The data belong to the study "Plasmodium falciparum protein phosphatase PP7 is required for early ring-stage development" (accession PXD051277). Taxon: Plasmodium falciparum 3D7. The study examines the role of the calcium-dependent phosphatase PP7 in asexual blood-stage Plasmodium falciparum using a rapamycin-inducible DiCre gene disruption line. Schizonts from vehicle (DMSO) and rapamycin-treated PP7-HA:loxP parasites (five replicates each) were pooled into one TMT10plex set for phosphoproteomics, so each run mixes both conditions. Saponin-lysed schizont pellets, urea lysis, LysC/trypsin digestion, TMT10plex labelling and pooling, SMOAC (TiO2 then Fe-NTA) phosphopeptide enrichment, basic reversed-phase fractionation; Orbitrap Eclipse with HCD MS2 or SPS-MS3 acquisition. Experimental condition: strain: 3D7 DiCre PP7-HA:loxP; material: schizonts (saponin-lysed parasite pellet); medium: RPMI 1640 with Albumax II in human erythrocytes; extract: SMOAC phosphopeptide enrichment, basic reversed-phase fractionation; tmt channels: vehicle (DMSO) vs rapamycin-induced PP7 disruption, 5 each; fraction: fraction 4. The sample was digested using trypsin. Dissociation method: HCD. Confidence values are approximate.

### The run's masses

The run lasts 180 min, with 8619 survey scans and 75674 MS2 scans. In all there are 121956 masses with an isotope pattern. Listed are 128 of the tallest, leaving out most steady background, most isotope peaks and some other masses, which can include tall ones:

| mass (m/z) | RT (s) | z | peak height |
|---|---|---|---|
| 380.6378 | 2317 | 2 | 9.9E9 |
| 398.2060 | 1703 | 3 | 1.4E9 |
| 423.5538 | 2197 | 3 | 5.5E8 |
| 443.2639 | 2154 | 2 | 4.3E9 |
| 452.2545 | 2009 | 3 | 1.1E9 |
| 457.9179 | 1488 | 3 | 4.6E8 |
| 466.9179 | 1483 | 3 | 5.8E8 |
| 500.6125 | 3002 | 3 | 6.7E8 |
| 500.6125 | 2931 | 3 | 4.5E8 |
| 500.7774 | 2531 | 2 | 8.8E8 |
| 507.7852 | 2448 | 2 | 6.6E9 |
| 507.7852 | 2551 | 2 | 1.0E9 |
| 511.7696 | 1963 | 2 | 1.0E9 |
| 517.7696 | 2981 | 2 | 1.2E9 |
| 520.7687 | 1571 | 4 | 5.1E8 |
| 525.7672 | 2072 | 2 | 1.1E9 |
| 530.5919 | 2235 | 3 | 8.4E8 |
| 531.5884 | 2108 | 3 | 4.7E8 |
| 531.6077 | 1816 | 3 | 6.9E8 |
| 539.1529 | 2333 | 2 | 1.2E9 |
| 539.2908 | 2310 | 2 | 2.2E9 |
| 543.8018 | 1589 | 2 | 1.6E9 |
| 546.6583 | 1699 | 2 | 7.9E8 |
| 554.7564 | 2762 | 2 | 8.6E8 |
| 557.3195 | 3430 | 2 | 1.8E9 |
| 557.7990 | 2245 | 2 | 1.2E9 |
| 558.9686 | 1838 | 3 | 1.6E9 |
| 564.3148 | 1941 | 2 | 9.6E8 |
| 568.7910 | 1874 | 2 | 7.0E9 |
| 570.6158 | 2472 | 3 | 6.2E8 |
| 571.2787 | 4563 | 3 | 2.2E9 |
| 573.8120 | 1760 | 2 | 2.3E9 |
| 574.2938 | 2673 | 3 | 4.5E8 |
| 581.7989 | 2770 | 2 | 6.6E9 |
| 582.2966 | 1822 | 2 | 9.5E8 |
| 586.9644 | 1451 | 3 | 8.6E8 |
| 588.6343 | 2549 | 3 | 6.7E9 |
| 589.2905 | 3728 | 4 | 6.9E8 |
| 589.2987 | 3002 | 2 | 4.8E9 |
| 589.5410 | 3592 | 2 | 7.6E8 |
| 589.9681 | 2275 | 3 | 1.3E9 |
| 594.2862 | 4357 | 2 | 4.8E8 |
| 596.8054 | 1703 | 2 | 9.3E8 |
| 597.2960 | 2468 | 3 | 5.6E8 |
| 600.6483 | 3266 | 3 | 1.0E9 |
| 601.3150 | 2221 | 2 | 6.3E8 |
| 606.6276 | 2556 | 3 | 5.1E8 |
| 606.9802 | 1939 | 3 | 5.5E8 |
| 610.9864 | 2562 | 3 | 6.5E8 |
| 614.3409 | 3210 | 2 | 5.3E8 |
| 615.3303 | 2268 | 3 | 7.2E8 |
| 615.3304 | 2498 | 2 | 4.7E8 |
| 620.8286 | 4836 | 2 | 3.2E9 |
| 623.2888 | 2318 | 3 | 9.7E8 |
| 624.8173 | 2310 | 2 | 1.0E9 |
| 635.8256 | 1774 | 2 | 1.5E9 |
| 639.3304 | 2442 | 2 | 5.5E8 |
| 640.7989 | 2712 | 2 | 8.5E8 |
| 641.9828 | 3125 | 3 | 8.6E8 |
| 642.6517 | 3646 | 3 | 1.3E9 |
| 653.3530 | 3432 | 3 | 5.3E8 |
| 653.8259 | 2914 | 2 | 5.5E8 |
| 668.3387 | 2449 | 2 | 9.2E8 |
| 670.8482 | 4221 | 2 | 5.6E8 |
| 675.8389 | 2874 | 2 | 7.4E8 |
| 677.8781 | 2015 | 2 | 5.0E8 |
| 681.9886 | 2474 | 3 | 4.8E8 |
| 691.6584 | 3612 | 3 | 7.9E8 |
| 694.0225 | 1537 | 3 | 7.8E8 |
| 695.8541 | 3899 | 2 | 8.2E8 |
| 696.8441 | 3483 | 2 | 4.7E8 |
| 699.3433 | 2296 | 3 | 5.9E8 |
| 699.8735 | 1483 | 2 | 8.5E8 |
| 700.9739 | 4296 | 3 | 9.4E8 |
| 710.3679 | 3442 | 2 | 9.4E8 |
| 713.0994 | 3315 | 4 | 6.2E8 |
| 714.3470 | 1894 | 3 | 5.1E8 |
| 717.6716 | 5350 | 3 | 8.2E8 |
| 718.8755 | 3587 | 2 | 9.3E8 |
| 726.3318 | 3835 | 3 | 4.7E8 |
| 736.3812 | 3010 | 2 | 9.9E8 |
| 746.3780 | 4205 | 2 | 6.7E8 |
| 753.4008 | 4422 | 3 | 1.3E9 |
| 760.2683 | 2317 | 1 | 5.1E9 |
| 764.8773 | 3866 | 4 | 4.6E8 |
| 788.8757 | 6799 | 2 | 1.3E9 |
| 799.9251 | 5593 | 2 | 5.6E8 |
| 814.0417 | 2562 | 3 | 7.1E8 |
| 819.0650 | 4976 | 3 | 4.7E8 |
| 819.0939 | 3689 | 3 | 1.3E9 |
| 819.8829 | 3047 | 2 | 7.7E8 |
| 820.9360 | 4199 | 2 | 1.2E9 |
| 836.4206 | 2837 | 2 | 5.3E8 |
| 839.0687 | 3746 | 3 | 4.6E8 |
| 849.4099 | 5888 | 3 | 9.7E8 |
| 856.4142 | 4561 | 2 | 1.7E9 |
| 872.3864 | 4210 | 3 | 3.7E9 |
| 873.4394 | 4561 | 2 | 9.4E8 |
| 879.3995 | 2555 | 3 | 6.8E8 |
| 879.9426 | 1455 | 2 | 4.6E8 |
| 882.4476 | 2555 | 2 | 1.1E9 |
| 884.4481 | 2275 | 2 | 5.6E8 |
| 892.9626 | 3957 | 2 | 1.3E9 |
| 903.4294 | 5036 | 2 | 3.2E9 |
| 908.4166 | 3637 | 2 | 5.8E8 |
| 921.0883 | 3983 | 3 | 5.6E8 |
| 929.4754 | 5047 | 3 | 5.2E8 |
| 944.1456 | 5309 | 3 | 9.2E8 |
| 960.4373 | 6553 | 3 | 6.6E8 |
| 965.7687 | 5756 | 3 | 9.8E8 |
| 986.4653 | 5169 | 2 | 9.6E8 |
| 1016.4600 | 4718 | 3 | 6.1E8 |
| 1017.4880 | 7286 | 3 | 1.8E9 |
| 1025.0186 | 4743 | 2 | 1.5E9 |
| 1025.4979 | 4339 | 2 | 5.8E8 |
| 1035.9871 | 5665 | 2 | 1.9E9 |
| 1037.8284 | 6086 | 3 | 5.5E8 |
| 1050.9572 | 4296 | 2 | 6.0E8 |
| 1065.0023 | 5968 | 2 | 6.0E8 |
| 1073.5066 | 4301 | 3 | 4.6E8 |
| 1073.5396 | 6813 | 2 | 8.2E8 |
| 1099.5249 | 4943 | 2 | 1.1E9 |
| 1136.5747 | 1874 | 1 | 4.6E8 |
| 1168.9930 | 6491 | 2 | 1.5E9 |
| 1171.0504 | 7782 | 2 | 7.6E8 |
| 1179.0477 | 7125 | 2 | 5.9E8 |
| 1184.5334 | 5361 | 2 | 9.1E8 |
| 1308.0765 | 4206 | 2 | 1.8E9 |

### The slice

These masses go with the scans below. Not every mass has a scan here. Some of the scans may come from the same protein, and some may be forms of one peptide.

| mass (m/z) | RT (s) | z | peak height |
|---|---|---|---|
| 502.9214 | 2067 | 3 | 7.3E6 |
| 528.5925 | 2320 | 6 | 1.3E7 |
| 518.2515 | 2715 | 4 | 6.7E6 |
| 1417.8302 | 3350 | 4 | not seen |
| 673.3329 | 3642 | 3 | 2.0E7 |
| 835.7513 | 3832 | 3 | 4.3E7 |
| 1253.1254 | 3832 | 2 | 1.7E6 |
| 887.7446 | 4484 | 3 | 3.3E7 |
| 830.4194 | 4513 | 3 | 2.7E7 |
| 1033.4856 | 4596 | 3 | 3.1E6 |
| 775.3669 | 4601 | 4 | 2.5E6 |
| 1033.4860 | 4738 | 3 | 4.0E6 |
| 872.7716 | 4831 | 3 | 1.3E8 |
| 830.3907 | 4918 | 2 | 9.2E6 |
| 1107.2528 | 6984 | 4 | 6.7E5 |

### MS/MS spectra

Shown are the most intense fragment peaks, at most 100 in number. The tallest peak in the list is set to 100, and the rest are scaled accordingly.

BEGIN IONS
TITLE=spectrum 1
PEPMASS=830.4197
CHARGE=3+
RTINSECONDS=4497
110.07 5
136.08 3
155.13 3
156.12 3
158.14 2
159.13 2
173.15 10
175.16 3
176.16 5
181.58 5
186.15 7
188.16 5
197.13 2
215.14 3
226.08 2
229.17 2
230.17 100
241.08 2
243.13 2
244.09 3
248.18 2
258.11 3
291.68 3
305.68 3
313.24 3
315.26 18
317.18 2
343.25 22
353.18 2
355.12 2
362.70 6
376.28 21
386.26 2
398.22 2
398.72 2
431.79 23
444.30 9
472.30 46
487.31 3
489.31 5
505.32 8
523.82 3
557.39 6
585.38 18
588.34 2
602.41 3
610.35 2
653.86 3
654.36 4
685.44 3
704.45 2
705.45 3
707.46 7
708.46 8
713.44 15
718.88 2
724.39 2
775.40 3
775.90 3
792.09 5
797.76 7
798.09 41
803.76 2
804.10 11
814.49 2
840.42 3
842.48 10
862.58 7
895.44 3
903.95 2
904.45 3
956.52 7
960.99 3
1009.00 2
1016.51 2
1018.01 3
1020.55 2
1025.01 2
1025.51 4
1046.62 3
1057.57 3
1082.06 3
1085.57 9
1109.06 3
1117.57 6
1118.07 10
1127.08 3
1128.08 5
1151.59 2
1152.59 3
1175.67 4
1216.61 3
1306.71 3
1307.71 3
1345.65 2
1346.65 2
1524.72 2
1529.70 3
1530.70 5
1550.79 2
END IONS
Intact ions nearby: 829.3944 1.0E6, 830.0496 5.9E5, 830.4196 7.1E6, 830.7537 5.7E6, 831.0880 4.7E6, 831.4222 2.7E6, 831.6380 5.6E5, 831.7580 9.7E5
Best hit: (+229.16)-IEIQENEMES(+79.97)DK(+229.16)EK(+229.16) (0.99)
From: Uncharacterized protein PF07_0021 (PF07_0021, Q8IC19)
What each peak is: 215.14 (int EI-CO), 226.08 (int EN-H2O), 230.17 (intact tag), 243.13 (int EI), 244.09 (int EN), 258.11 (int QE), 315.26 (a1), 343.25 (b1), 376.28 (y1), 431.79 (y3++), 444.30 (a2), 472.30 (b2), 487.31 (y2-H2O), 489.31 (y4++), 505.32 (y2), 523.82 (y5-H3PO4++), 557.39 (a3), 585.38 (b3), 588.34 (y6-H3PO4++), 653.86 (y7-H3PO4++), 654.36 (y7-H3PO4++ 13C), 685.44 (a4), 713.44 (b4), 775.40 (y9-H3PO4++), 775.90 (y9-H3PO4++ 13C), 797.76 (precursor-H3PO4+++), 814.49 (a5), 842.48 (b5), 862.58 (y3), 903.95 (y11-H3PO4++), 904.45 (y11-H3PO4++ 13C), 956.52 (b6), 1025.01 (y13-H3PO4++), 1025.51 (y13-H3PO4++ 13C), 1046.62 (y5-H3PO4), 1057.57 (a7), 1085.57 (b7), 1175.67 (y6-H3PO4), 1216.61 (b8), 1306.71 (y7-H3PO4), 1307.71 (y7-H3PO4 13C), 1345.65 (b9), 1346.65 (b9 13C), 1529.70 (b11-H3PO4), 1530.70 (b11-H3PO4 13C)

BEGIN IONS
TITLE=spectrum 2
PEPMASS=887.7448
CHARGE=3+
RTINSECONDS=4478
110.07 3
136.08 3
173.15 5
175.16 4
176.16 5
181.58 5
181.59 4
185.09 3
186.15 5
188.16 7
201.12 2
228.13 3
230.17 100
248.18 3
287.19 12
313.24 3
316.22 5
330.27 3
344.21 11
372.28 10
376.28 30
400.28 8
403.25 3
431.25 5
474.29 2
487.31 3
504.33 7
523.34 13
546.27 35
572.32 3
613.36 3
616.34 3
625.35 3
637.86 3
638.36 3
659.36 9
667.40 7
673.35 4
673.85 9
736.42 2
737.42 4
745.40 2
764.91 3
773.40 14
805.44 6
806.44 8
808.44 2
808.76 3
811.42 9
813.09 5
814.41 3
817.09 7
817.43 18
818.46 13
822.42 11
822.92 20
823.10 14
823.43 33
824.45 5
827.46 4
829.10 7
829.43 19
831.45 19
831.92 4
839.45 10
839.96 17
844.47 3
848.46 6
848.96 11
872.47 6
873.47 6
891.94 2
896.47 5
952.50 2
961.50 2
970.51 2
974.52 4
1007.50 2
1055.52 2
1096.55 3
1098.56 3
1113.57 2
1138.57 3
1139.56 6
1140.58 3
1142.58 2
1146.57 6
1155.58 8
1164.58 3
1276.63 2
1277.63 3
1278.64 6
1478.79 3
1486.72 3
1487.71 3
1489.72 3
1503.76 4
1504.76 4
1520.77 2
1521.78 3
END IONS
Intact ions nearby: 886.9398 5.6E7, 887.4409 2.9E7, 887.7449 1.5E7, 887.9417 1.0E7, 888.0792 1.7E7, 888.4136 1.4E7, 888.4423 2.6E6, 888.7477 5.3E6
Best hit: (+229.16)-NSDINVTTRDLSDS(+79.97)S(+79.97)YQK(+229.16) (0.45); or (+229.16)-NSDINVTTRDLS(+79.97)DSS(+79.97)YQK(+229.16) (0.30); or (+229.16)-NSDINVTTRDLS(+79.97)DS(+79.97)SYQK(+229.16) (0.15)
From: RNA helicase (PF3D7_1030100, Q8IJA4)
What each peak is, assuming the first: 136.08 (Y immonium), 230.17 (intact tag), 316.22 (a1), 344.21 (b1), 376.28 (y1), 403.25 (a2), 431.25 (b2), 487.31 (y2-NH3), 504.33 (y2), 546.27 (b3), 659.36 (b4), 667.40 (y3), 673.35 (b10++), 736.42 (y4-H3PO4), 745.40 (a5), 773.40 (b5), 844.47 (a6), 872.47 (b6), 873.47 (b6 13C)

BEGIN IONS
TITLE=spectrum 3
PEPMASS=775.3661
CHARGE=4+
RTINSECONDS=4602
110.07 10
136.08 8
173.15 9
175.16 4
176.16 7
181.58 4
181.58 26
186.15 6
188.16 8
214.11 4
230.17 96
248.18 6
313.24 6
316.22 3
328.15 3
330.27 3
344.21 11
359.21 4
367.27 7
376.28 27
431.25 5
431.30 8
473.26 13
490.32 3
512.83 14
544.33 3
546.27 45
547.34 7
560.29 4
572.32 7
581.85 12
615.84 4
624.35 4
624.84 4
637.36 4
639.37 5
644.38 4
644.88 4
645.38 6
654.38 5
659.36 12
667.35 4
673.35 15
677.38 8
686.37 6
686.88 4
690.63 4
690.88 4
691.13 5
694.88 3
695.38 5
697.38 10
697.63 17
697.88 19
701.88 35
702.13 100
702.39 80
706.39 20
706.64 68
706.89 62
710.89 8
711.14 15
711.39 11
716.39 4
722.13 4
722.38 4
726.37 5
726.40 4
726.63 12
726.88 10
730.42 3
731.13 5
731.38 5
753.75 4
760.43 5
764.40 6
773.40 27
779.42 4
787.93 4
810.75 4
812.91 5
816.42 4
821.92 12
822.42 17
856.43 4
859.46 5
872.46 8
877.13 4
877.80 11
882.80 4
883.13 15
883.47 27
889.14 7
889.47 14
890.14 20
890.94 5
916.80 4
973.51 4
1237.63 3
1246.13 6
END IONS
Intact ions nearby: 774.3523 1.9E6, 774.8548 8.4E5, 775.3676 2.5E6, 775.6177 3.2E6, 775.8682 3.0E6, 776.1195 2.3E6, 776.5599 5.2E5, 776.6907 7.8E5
Best hit: (+229.16)-NSDINVTTRDLS(+79.97)DS(+79.97)S(+79.97)YQK(+229.16)K(+229.16) (0.95)
From: RNA helicase (PF3D7_1030100, Q8IJA4)
What each peak is: 136.08 (Y immonium), 230.17 (intact tag), 316.22 (a1), 344.21 (b1), 367.27 (y2++), 376.28 (y1), 431.25 (b2), 431.30 (y3++), 512.83 (y4++), 546.27 (b3), 547.34 (y5-H3PO4++), 615.84 (b9++), 659.36 (b4), 673.35 (b10++), 764.40 (b12-H3PO4++), 773.40 (b5), 821.92 (b13-H3PO4++), 822.42 (b13-H3PO4++ 13C), 872.46 (b6), 973.51 (b7)

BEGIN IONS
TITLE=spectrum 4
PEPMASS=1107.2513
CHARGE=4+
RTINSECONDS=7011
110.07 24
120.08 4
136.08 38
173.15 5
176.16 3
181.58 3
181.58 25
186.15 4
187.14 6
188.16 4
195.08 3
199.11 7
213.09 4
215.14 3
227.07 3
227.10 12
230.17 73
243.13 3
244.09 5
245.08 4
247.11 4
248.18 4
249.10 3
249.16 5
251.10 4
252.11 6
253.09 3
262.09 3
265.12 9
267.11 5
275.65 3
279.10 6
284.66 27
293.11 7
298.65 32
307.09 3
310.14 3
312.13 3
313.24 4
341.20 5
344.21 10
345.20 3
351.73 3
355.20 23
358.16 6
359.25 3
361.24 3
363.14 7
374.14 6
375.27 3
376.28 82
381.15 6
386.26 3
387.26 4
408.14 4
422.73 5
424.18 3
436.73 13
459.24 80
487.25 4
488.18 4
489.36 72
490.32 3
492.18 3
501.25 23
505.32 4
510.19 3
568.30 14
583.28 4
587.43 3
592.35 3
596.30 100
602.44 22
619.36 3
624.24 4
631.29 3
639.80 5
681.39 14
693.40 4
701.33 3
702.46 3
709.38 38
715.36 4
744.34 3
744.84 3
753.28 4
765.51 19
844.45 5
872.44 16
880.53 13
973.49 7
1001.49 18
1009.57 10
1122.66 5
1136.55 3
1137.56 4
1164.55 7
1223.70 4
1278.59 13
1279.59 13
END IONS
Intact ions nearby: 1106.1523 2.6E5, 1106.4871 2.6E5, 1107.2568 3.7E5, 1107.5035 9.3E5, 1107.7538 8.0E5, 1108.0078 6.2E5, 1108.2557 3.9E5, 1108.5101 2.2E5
Best hit: (+229.16)-NDHIYEYNPEM(+15.99)NS(+79.97)QNINEHNEEYTLEDYIIK(+229.16) (0.70); or (+229.16)-NDHIYEYNPEM(+15.99)NSQNINEHNEEY(+79.97)TLEDYIIK(+229.16) (0.25); or (+229.16)-NDHIYEYNPEM(+15.99)NSQNINEHNEEYT(+79.97)LEDYIIK(+229.16) (0.05)
From: Uncharacterized protein PF07_0021 (PF07_0021, Q8IC19)
What each peak is, assuming the first: 110.07 (H immonium), 136.08 (Y immonium), 187.14 (int TL-CO), 199.11 (int PE-CO), 215.14 (int TL), 227.07 (int ED-H2O), 227.10 (int PE), 230.17 (intact tag), 243.13 (int LE), 244.09 (int NE), 245.08 (int ED), 247.11 (int YT-H2O), 249.10 (int EH-H2O), 251.10 (int DY-CO), 252.11 (int HN), 253.09 (int DH), 262.09 (int M(+15.99)N), 265.12 (int YT), 267.11 (int EH), 279.10 (int DY), 293.11 (int YE), 298.65 (b3++), 344.21 (b1), 355.20 (b4++), 358.16 (int LED), 359.25 (y1-NH3), 363.14 (int NEH-H2O), 374.14 (int PEM(+15.99)), 376.28 (y1), 381.15 (int NEH), 408.14 (int EDY), 436.73 (b5++), 459.24 (b2), 488.18 (int NPEM(+15.99)), 489.36 (y2), 501.25 (b6++), 510.19 (int EHNE), 568.30 (a3), 596.30 (b3), 602.44 (y3), 631.29 (b8-NH3++), 639.80 (b8++), 681.39 (a4), 709.38 (b4), 744.34 (b10-NH3++), 744.84 (b10-NH3++ 13C), 765.51 (y4), 844.45 (a5), 872.44 (b5), 880.53 (y5), 973.49 (a6), 1001.49 (b6), 1009.57 (y6), 1122.66 (y7), 1136.55 (a7), 1137.56 (a7 13C), 1164.55 (b7), 1223.70 (y8), 1278.59 (b8), 1279.59 (b8 13C)

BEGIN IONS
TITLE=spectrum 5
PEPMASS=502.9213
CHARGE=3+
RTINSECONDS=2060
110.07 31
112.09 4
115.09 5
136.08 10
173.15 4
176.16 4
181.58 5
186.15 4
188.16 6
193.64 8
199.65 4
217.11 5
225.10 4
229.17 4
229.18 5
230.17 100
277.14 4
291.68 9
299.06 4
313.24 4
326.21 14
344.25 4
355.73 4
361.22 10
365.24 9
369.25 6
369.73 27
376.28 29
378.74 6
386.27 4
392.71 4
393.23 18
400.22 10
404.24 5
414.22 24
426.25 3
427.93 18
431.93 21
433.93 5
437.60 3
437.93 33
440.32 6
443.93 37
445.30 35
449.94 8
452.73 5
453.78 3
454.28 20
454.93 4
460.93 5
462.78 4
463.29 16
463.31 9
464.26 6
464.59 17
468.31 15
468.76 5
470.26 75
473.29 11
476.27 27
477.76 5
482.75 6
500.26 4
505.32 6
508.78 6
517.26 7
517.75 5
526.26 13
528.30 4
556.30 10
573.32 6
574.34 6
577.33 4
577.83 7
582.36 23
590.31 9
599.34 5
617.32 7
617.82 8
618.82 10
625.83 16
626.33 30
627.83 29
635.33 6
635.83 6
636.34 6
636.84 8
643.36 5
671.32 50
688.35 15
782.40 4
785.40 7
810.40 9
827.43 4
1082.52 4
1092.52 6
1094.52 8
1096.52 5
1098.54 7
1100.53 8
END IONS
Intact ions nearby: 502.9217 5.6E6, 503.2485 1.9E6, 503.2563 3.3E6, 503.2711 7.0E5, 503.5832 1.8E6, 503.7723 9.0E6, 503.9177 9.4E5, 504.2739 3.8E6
Best hit: (+229.16)-YYDRHS(+79.97)K(+229.16) (0.99)
From: RNA helicase (PF3D7_1030100, Q8IJA4)
What each peak is: 110.07 (H immonium), 112.09 (R-NH3 immonium), 136.08 (Y immonium), 230.17 (intact tag), 291.68 (y3-H3PO4++), 365.24 (a1), 369.73 (y4-H3PO4++), 376.28 (y1), 393.23 (b1), 414.22 (b4++), 445.30 (y2-H3PO4), 470.26 (precursor-H3PO4+++), 482.75 (b5++), 508.78 (y6-H3PO4++), 517.26 (b6-H3PO4++), 528.30 (a2), 556.30 (b2), 582.36 (y3-H3PO4), 671.32 (b3), 810.40 (b4-NH3), 827.43 (b4), 1096.52 (y6-H2O)

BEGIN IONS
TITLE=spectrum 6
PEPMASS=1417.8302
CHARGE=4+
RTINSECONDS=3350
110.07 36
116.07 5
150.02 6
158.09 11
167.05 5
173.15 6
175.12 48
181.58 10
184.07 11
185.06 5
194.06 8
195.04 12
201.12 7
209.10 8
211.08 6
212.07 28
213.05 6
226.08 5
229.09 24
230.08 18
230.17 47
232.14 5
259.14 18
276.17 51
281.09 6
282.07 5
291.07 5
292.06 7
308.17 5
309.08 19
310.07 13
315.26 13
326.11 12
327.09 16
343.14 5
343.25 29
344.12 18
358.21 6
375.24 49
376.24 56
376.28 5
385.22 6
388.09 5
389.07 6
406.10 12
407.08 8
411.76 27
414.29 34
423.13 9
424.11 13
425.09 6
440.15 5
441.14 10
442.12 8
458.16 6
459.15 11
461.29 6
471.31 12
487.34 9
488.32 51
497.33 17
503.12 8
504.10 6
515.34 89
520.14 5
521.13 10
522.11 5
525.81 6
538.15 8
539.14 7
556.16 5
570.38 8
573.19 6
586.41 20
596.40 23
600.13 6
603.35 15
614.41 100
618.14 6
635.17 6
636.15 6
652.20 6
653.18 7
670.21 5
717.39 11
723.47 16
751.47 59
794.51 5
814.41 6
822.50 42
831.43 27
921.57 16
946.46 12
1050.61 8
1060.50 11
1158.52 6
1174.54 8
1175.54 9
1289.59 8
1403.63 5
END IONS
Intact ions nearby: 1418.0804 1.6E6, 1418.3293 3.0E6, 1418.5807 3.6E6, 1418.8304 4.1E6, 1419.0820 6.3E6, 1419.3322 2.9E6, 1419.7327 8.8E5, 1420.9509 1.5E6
Best hit: not identified

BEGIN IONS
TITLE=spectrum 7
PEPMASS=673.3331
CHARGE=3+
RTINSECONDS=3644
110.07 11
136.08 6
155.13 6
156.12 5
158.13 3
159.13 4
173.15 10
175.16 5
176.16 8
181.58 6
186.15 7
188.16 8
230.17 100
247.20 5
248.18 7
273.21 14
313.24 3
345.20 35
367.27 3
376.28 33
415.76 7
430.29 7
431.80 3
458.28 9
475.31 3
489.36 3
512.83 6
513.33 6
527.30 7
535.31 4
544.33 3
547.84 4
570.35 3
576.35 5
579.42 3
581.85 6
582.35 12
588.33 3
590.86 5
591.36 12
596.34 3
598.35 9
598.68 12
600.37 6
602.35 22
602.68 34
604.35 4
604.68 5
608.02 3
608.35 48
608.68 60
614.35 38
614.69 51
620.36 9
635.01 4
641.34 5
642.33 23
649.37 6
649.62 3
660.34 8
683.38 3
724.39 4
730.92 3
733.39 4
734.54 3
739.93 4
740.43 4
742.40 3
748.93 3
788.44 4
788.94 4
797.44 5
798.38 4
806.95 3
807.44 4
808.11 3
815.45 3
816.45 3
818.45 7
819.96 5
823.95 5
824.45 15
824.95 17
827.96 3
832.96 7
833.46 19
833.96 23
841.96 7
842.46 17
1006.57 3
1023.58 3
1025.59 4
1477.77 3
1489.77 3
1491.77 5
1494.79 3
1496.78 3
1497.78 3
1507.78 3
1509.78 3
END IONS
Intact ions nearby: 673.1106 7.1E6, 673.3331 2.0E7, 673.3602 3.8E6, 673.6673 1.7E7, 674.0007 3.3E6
Best hit: (+229.16)-DLS(+79.97)DSS(+79.97)YQK(+229.16)K(+229.16) (0.50); or (+229.16)-DLS(+79.97)DS(+79.97)SYQK(+229.16)K(+229.16) (0.25); or (+229.16)-DLSDS(+79.97)S(+79.97)YQK(+229.16)K(+229.16) (0.10)
From: RNA helicase (PF3D7_1030100, Q8IJA4)
What each peak is, assuming the first: 136.08 (Y immonium), 230.17 (intact tag), 345.20 (b1), 367.27 (y2++), 376.28 (y1), 430.29 (a2), 458.28 (b2), 512.83 (y4++), 513.33 (y4++ 13C), 527.30 (b3-H3PO4), 590.86 (y6-H3PO4++), 642.33 (b4-H3PO4)

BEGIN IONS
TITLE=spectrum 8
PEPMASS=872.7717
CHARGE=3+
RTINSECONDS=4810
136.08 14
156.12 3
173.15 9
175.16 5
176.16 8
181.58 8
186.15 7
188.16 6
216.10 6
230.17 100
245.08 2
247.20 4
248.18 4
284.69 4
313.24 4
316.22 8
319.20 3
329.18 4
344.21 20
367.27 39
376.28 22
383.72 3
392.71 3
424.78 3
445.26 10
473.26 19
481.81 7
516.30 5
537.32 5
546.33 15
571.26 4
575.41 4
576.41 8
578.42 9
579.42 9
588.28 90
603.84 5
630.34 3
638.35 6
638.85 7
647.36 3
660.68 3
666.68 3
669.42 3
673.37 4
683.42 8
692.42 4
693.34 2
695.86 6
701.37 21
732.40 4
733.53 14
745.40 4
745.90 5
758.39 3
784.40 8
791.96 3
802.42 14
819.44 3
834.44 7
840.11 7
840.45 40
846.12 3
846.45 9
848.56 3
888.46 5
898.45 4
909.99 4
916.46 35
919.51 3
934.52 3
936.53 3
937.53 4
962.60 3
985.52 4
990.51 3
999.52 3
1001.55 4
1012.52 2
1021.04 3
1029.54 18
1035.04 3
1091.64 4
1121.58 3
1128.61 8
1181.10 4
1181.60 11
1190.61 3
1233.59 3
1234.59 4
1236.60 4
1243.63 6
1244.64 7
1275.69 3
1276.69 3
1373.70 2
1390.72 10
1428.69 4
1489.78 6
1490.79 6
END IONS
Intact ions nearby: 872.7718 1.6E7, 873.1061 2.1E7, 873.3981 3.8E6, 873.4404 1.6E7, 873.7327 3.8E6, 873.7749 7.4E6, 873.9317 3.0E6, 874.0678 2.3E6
Best hit: (+229.16)-NEDITNLVDS(+79.97)DENDK(+229.16)K(+229.16) (0.99)
From: RNA helicase (PF3D7_1030100, Q8IJA4)
What each peak is: 216.10 (int TN), 230.17 (intact tag), 245.08 (int ED), 316.22 (a1), 329.18 (int ITN), 344.21 (b1), 367.27 (y2++), 376.28 (y1), 424.78 (y3++), 445.26 (a2), 473.26 (b2), 481.81 (y4++), 537.32 (y5-H2O++), 546.33 (y5++), 571.26 (b3-NH3), 588.28 (b3), 603.84 (y6++), 638.35 (y7-H3PO4++), 638.85 (y7-H3PO4++ 13C), 673.37 (a4), 695.86 (y8-H3PO4++), 701.37 (b4), 733.53 (y2), 745.40 (y9-H3PO4++), 745.90 (y9-H3PO4++ 13C), 784.40 (b5-H2O), 802.42 (b5), 840.11 (precursor-H3PO4+++), 848.56 (y3), 888.46 (a6), 898.45 (b6-H2O), 916.46 (b6), 962.60 (y4), 1001.55 (a7), 1012.52 (b7-NH3), 1029.54 (b7), 1091.64 (y5), 1128.61 (b8), 1243.63 (b9), 1244.64 (b9 13C), 1275.69 (y7-H3PO4), 1276.69 (y7-H3PO4 13C), 1390.72 (y8-H3PO4), 1489.78 (y9-H3PO4), 1490.79 (y9-H3PO4 13C)

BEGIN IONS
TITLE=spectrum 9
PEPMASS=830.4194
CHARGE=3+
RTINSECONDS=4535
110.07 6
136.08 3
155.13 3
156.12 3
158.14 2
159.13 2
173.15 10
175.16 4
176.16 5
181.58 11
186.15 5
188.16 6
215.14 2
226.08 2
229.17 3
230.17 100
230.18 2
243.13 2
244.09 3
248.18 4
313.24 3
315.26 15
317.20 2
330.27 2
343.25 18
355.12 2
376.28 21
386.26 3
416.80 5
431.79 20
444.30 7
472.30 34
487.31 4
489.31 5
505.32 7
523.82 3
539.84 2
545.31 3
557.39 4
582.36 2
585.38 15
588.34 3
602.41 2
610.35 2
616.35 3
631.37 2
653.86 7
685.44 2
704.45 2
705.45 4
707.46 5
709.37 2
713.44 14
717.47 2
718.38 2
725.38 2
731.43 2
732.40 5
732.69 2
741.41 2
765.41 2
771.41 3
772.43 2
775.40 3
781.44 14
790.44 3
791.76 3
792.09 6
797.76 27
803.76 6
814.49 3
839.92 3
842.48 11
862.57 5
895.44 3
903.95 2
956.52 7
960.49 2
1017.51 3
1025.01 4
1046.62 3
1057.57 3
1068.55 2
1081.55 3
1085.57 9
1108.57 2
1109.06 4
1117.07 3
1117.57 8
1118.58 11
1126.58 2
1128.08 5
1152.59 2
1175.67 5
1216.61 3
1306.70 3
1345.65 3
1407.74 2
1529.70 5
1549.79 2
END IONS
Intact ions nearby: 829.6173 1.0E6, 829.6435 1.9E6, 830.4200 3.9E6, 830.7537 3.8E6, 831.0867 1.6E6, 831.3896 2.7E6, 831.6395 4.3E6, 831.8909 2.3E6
The same precursor as scan 1. The peaks in common include that scan's b7, b8, b9, y1, y2, y3, y3++ and y4++.
Best hit: (+229.16)-IEIQENEMES(+79.97)DK(+229.16)EK(+229.16) (0.99)
From: Uncharacterized protein PF07_0021 (PF07_0021, Q8IC19)
What each peak is: 215.14 (int EI-CO), 226.08 (int EN-H2O), 230.17 (intact tag), 243.13 (int EI), 244.09 (int EN), 315.26 (a1), 343.25 (b1), 376.28 (y1), 431.79 (y3++), 444.30 (a2), 472.30 (b2), 487.31 (y2-H2O), 489.31 (y4++), 505.32 (y2), 523.82 (y5-H3PO4++), 557.39 (a3), 585.38 (b3), 588.34 (y6-H3PO4++), 653.86 (y7-H3PO4++), 685.44 (a4), 713.44 (b4), 718.38 (y8-H3PO4++), 775.40 (y9-H3PO4++), 797.76 (precursor-H3PO4+++), 814.49 (a5), 839.92 (y10-H3PO4++), 842.48 (b5), 862.57 (y3), 903.95 (y11-H3PO4++), 956.52 (b6), 960.49 (y12-H3PO4++), 1025.01 (y13-H3PO4++), 1046.62 (y5-H3PO4), 1057.57 (a7), 1068.55 (b7-NH3), 1085.57 (b7), 1175.67 (y6-H3PO4), 1216.61 (b8), 1306.70 (y7-H3PO4), 1345.65 (b9), 1529.70 (b11-H3PO4), 1549.79 (y9-H3PO4)

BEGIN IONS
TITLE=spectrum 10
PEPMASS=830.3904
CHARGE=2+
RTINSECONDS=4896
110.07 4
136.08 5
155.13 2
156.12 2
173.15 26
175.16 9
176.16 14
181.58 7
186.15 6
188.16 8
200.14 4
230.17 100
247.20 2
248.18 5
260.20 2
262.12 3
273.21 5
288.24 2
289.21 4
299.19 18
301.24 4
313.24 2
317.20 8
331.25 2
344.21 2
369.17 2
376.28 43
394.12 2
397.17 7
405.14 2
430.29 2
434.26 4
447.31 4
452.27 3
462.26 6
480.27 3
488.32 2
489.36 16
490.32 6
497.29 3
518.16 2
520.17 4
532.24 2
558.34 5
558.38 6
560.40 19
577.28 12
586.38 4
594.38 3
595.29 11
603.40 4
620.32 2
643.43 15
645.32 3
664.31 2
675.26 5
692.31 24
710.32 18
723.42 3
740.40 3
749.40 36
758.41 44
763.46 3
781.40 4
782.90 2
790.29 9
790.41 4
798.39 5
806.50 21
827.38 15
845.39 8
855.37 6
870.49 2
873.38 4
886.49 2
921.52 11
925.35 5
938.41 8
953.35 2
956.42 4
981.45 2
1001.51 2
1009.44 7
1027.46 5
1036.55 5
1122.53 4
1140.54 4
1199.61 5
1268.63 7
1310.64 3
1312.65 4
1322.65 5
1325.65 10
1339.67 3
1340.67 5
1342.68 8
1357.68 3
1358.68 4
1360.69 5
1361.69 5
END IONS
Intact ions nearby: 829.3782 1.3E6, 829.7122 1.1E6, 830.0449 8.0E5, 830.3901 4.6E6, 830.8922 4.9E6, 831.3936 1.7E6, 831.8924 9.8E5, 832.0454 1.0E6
Best hit: (+229.16)-S(+79.97)YDDYM(+15.99)ALK(+229.16) (0.99)
From: RNA helicase (PF3D7_1030100, Q8IJA4)
What each peak is: 136.08 (Y immonium), 230.17 (intact tag), 369.17 (a1), 376.28 (y1), 394.12 (int YDD), 397.17 (b1), 462.26 (b2-H3PO4), 489.36 (y2), 532.24 (a2), 560.40 (y3), 577.28 (b3-H3PO4), 643.43 (y4-CH4SO), 675.26 (b3), 692.31 (b4-H3PO4), 781.40 (precursor-H3PO4++), 790.29 (b4), 798.39 (precursor-CH4SO++), 806.50 (y5-CH4SO), 855.37 (b5-H3PO4), 870.49 (y5), 921.52 (y6-CH4SO), 925.35 (a5), 953.35 (b5), 1036.55 (y7-CH4SO), 1199.61 (y8-CH4SO)

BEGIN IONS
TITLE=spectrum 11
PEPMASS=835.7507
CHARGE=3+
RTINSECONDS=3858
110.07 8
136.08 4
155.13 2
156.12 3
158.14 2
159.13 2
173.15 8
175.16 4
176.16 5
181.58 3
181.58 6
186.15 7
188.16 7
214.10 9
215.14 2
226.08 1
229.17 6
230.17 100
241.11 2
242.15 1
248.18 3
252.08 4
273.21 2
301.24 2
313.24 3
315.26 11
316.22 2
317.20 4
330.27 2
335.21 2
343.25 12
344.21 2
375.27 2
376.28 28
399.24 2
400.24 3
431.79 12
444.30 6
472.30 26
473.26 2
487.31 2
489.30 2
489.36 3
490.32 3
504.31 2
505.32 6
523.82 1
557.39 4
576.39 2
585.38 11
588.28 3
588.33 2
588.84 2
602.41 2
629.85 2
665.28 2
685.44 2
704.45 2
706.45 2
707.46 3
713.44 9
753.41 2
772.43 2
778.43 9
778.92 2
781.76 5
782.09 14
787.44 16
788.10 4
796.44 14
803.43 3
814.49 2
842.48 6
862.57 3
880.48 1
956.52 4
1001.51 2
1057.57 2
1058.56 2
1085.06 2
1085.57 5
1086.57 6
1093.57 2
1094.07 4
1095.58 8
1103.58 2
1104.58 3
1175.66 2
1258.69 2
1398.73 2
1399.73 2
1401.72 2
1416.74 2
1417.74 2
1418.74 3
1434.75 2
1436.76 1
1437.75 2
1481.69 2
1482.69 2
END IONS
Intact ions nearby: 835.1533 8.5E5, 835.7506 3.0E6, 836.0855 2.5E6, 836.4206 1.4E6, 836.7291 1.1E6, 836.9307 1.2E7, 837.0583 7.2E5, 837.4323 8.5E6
Compared with scan 1, the neutral mass is about 15.99 Da heavier. The peaks in common include that scan's b5, b6, b7, y1, y2, y3, y3++ and y4++.
Best hit: (+229.16)-IEIQENEM(+15.99)ES(+79.97)DK(+229.16)EK(+229.16) (0.99)
From: Uncharacterized protein PF07_0021 (PF07_0021, Q8IC19)
What each peak is: 230.17 (intact tag), 315.26 (a1), 343.25 (b1), 376.28 (y1), 431.79 (y3++), 444.30 (a2), 472.30 (b2), 487.31 (y2-H2O), 489.30 (y4++), 505.32 (y2), 523.82 (y5-H3PO4++), 557.39 (a3), 585.38 (b3), 588.33 (y6-H3PO4++), 588.84 (y6-H3PO4++ 13C), 685.44 (a4), 713.44 (b4), 814.49 (a5), 842.48 (b5), 862.57 (y3), 956.52 (b6), 1057.57 (a7), 1085.57 (b7), 1086.57 (b7 13C), 1175.66 (y6-H3PO4)

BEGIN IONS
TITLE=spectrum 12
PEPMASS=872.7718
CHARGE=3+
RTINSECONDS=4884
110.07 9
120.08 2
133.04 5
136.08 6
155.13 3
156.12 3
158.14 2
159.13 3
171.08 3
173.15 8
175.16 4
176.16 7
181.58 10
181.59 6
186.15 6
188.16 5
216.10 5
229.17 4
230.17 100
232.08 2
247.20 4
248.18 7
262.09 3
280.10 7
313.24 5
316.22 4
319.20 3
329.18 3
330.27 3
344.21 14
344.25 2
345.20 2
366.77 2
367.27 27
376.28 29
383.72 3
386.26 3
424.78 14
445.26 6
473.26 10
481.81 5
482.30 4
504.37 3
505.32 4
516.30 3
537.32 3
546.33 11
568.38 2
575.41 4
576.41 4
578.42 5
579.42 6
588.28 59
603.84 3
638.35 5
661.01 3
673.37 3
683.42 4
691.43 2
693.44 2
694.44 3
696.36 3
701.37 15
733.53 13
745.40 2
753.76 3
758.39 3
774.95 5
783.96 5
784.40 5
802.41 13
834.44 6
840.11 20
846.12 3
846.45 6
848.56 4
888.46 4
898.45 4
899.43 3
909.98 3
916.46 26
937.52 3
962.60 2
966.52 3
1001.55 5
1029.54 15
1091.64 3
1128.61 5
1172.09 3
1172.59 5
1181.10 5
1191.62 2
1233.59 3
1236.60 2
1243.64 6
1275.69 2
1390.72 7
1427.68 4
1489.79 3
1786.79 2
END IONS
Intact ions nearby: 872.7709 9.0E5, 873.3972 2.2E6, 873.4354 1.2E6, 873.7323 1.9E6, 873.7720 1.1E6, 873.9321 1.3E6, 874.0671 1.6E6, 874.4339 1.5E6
Same precursor as scan 8. Recurring here: scan 8's y2++, y3, y3++, y4, y4++, y5, y5++ and y6++.
Best hit: (+229.16)-NEDITNLVDS(+79.97)DENDK(+229.16)K(+229.16) (0.99)
From: RNA helicase (PF3D7_1030100, Q8IJA4)
What each peak is: 216.10 (int TN), 230.17 (intact tag), 316.22 (a1), 329.18 (int ITN), 344.21 (b1), 367.27 (y2++), 376.28 (y1), 424.78 (y3++), 445.26 (a2), 473.26 (b2), 481.81 (y4++), 537.32 (y5-H2O++), 546.33 (y5++), 588.28 (b3), 603.84 (y6++), 638.35 (y7-H3PO4++), 673.37 (a4), 701.37 (b4), 733.53 (y2), 745.40 (y9-H3PO4++), 784.40 (b5-H2O), 802.41 (b5), 840.11 (precursor-H3PO4+++), 848.56 (y3), 888.46 (a6), 898.45 (b6-H2O), 899.43 (b6-NH3), 916.46 (b6), 962.60 (y4), 1001.55 (a7), 1029.54 (b7), 1091.64 (y5), 1128.61 (b8), 1243.64 (b9), 1275.69 (y7-H3PO4), 1390.72 (y8-H3PO4), 1427.68 (b11-H3PO4), 1489.79 (y9-H3PO4)

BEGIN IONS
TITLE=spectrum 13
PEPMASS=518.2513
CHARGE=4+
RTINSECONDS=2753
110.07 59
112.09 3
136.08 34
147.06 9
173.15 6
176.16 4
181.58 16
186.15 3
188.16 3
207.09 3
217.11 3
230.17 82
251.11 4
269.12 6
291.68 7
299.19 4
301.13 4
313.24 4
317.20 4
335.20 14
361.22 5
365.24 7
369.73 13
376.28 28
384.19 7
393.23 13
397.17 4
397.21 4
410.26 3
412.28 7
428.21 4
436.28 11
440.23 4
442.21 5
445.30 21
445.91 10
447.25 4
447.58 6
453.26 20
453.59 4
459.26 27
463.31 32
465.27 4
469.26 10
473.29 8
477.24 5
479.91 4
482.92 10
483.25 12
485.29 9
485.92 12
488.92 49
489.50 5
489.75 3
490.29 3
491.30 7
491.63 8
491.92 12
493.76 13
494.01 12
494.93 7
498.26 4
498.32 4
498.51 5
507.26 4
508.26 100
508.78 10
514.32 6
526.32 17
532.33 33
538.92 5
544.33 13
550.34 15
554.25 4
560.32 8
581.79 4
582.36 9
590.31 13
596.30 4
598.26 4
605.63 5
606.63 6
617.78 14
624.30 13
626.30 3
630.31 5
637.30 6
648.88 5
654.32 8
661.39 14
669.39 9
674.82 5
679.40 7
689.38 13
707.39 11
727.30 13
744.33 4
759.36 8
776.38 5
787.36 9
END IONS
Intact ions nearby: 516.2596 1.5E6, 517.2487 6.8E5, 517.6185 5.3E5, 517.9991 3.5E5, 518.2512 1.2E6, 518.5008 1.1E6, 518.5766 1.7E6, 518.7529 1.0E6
Best hit: (+229.16)-YDERYYDRHS(+79.97)K(+229.16) (0.99)
From: RNA helicase (PF3D7_1030100, Q8IJA4)
What each peak is: 110.07 (H immonium), 112.09 (R-NH3 immonium), 136.08 (Y immonium), 230.17 (intact tag), 291.68 (y3-H3PO4++), 365.24 (a1), 369.73 (y4-H3PO4++), 376.28 (y1), 393.23 (b1), 397.21 (b4++), 445.30 (y2-H3PO4), 493.76 (precursor-H3PO4++++), 494.01 (precursor-H3PO4++++ 13C), 508.26 (b2), 508.78 (y6-H3PO4++), 582.36 (y3-H3PO4), 590.31 (y7-H3PO4++), 598.26 (int RYYD), 617.78 (b7++), 637.30 (b3), 776.38 (b4-NH3)

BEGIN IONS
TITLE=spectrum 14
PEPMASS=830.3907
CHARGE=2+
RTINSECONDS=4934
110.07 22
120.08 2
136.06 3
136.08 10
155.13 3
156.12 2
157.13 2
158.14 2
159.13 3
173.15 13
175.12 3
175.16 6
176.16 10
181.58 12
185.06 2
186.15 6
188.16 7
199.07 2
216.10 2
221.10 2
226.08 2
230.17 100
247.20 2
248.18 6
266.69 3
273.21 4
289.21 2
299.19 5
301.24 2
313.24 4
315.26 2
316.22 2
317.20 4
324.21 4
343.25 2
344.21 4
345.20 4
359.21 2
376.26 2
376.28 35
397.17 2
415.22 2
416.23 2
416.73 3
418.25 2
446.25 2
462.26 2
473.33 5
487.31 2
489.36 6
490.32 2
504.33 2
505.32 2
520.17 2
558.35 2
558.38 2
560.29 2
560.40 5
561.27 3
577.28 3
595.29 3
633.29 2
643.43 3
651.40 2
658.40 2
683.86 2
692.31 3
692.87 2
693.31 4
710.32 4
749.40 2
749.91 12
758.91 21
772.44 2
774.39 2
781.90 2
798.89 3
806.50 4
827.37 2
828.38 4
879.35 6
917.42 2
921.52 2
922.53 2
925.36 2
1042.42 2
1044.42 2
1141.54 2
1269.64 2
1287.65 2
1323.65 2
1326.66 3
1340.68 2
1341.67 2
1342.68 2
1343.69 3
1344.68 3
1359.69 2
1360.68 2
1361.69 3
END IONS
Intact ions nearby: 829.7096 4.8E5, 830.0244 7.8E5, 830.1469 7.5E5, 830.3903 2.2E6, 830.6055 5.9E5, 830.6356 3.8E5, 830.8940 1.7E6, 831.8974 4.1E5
The same precursor as scan 10. A modification may sit on another residue here, which would move the fragments between the two sites. Shared peaks include that scan's y1, y2 and y3.
Best hit: (+229.16)-SYDDY(+79.97)M(+15.99)ALK(+229.16) (0.99)
From: RNA helicase (PF3D7_1030100, Q8IJA4)
What each peak is: 136.08 (Y immonium), 230.17 (intact tag), 289.21 (a1), 317.20 (b1), 376.28 (y1), 462.26 (b2-H2O), 489.36 (y2), 560.40 (y3), 577.28 (b3-H2O), 595.29 (b3), 643.43 (y4-CH4SO), 692.31 (b4-H2O), 710.32 (b4)

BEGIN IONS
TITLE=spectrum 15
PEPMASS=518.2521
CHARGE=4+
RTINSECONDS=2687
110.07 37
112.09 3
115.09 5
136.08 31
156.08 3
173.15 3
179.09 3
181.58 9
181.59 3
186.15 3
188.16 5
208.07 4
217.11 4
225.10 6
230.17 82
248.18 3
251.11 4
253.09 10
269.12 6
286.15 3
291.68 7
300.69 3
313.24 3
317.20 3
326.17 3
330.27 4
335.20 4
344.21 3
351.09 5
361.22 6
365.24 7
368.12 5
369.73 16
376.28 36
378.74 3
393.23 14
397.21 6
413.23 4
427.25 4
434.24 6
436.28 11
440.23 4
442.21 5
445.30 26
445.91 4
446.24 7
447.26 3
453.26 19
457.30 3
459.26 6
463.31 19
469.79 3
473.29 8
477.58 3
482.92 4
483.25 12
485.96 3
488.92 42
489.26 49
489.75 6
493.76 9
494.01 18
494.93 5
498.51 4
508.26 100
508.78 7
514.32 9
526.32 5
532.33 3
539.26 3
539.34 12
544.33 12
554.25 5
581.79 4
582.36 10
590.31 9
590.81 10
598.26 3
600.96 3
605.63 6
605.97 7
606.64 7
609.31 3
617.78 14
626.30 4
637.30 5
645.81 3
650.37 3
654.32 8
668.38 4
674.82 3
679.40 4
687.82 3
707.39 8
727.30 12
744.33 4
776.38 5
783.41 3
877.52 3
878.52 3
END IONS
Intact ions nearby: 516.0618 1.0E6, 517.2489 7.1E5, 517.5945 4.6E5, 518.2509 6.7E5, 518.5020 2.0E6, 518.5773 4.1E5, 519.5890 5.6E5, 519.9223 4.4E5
Same precursor as scan 13. Shared peaks include that scan's b1, b2, b3, b4++, b7++ and y1.
Best hit: (+229.16)-YDERYYDRHS(+79.97)K(+229.16) (0.99)
From: RNA helicase (PF3D7_1030100, Q8IJA4)
What each peak is: 110.07 (H immonium), 112.09 (R-NH3 immonium), 136.08 (Y immonium), 230.17 (intact tag), 291.68 (y3-H3PO4++), 365.24 (a1), 369.73 (y4-H3PO4++), 376.28 (y1), 393.23 (b1), 397.21 (b4++), 427.25 (y5-H3PO4++), 445.30 (y2-H3PO4), 493.76 (precursor-H3PO4++++), 494.01 (precursor-H3PO4++++ 13C), 508.26 (b2), 508.78 (y6-H3PO4++), 582.36 (y3-H3PO4), 590.31 (y7-H3PO4++), 590.81 (y7-H3PO4++ 13C), 598.26 (int RYYD), 609.31 (a3), 617.78 (b7++), 637.30 (b3), 776.38 (b4-NH3)

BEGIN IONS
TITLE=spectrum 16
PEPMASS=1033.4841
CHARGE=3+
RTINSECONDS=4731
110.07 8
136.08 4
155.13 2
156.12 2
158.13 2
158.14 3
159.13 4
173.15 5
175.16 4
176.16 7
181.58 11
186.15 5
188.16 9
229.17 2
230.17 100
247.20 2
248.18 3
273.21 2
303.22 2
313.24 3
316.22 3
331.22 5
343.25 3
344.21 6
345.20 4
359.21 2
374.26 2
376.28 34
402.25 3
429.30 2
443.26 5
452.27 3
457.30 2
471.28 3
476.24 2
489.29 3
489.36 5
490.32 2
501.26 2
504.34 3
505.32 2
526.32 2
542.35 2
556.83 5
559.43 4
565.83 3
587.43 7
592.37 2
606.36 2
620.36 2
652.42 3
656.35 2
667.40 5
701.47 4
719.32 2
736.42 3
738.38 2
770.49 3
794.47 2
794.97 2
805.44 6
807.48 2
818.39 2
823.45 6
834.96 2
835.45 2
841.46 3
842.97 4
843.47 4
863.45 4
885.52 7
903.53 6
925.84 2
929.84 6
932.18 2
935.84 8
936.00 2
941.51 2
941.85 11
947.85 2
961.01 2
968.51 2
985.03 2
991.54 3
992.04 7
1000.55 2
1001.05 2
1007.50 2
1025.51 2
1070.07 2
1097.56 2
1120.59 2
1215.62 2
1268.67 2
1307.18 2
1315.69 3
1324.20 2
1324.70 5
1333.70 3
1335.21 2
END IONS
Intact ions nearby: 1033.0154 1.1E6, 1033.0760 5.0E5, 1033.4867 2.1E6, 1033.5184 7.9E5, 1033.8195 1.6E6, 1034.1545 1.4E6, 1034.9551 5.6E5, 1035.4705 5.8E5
Best hit: (+229.16)-K(+229.16)NS(+79.97)DINVTTRDLS(+79.97)DSS(+79.97)YQK(+229.16) (0.30); or (+229.16)-K(+229.16)NS(+79.97)DINVTT(+79.97)RDLS(+79.97)DSSYQK(+229.16) (0.10); or (+229.16)-K(+229.16)NS(+79.97)DINVT(+79.97)TRDLS(+79.97)DSSYQK(+229.16) (0.10); or (+229.16)-K(+229.16)NS(+79.97)DINVTTRDLS(+79.97)DS(+79.97)SYQK(+229.16) (0.05)
From: RNA helicase (PF3D7_1030100, Q8IJA4), if the peptide is right
What each peak is, assuming the first: 136.08 (Y immonium), 230.17 (intact tag), 376.28 (y1), 443.26 (b4-H3PO4++), 504.34 (y2), 556.83 (b6-H3PO4++), 559.43 (a1), 587.43 (b1), 606.36 (b7-H3PO4++), 667.40 (y3), 701.47 (b2), 736.42 (y4-H3PO4), 770.49 (b3-H3PO4), 823.45 (y5-H3PO4), 842.97 (b11-H3PO4++), 843.47 (b11-H3PO4++ 13C), 885.52 (b4-H3PO4)

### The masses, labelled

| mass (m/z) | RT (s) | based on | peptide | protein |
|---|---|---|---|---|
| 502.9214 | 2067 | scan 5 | (+229.16)-YYDRHS(+79.97)K(+229.16) | RNA helicase (Q8IJA4) |
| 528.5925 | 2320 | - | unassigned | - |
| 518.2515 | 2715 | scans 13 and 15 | (+229.16)-YDERYYDRHS(+79.97)K(+229.16) | RNA helicase (Q8IJA4) |
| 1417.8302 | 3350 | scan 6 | unassigned | - |
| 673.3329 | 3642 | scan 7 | (+229.16)-DLS(+79.97)DSS(+79.97)YQK(+229.16)K(+229.16) (site uncertain) | RNA helicase (Q8IJA4) |
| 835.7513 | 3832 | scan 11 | (+229.16)-IEIQENEM(+15.99)ES(+79.97)DK(+229.16)EK(+229.16) | PF07_0021 |
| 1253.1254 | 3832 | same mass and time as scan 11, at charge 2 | (+229.16)-IEIQENEM(+15.99)ES(+79.97)DK(+229.16)EK(+229.16) | PF07_0021 |
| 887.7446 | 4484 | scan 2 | (+229.16)-NSDINVTTRDLSDS(+79.97)S(+79.97)YQK(+229.16) (site uncertain) | RNA helicase (Q8IJA4) |
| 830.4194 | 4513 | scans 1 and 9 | (+229.16)-IEIQENEMES(+79.97)DK(+229.16)EK(+229.16) | PF07_0021 |
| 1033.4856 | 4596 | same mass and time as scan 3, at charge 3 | (+229.16)-NSDINVTTRDLS(+79.97)DS(+79.97)S(+79.97)YQK(+229.16)K(+229.16) | RNA helicase (Q8IJA4) |
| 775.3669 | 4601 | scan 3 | (+229.16)-NSDINVTTRDLS(+79.97)DS(+79.97)S(+79.97)YQK(+229.16)K(+229.16) | RNA helicase (Q8IJA4) |
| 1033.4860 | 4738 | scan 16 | (+229.16)-K(+229.16)NS(+79.97)DINVTTRDLS(+79.97)DSS(+79.97)YQK(+229.16) (only a guess) | RNA helicase (Q8IJA4), if the peptide is right |
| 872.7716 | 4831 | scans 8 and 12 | (+229.16)-NEDITNLVDS(+79.97)DENDK(+229.16)K(+229.16) | RNA helicase (Q8IJA4) |
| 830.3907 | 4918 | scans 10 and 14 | (+229.16)-S(+79.97)YDDYM(+15.99)ALK(+229.16) | RNA helicase (Q8IJA4) |
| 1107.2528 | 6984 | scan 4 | (+229.16)-NDHIYEYNPEM(+15.99)NS(+79.97)QNINEHNEEYTLEDYIIK(+229.16) (site uncertain) | PF07_0021 |

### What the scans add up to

- Scans 1, 4, 9 and 11: 2 peptides of Uncharacterized protein PF07_0021 (PF07_0021, Q8IC19). These scans cover residues 754-784 and 890-903 of its 989 residues.
- Scans 2, 3, 5, 7, 8, 10, 12, 13, 14 and 15: 7 peptides of RNA helicase (PF3D7_1030100, Q8IJA4). These scans cover residues 124-139, 162-180, 218-228 and 319-327 of its 1290 residues. Scan 16 may belong here too.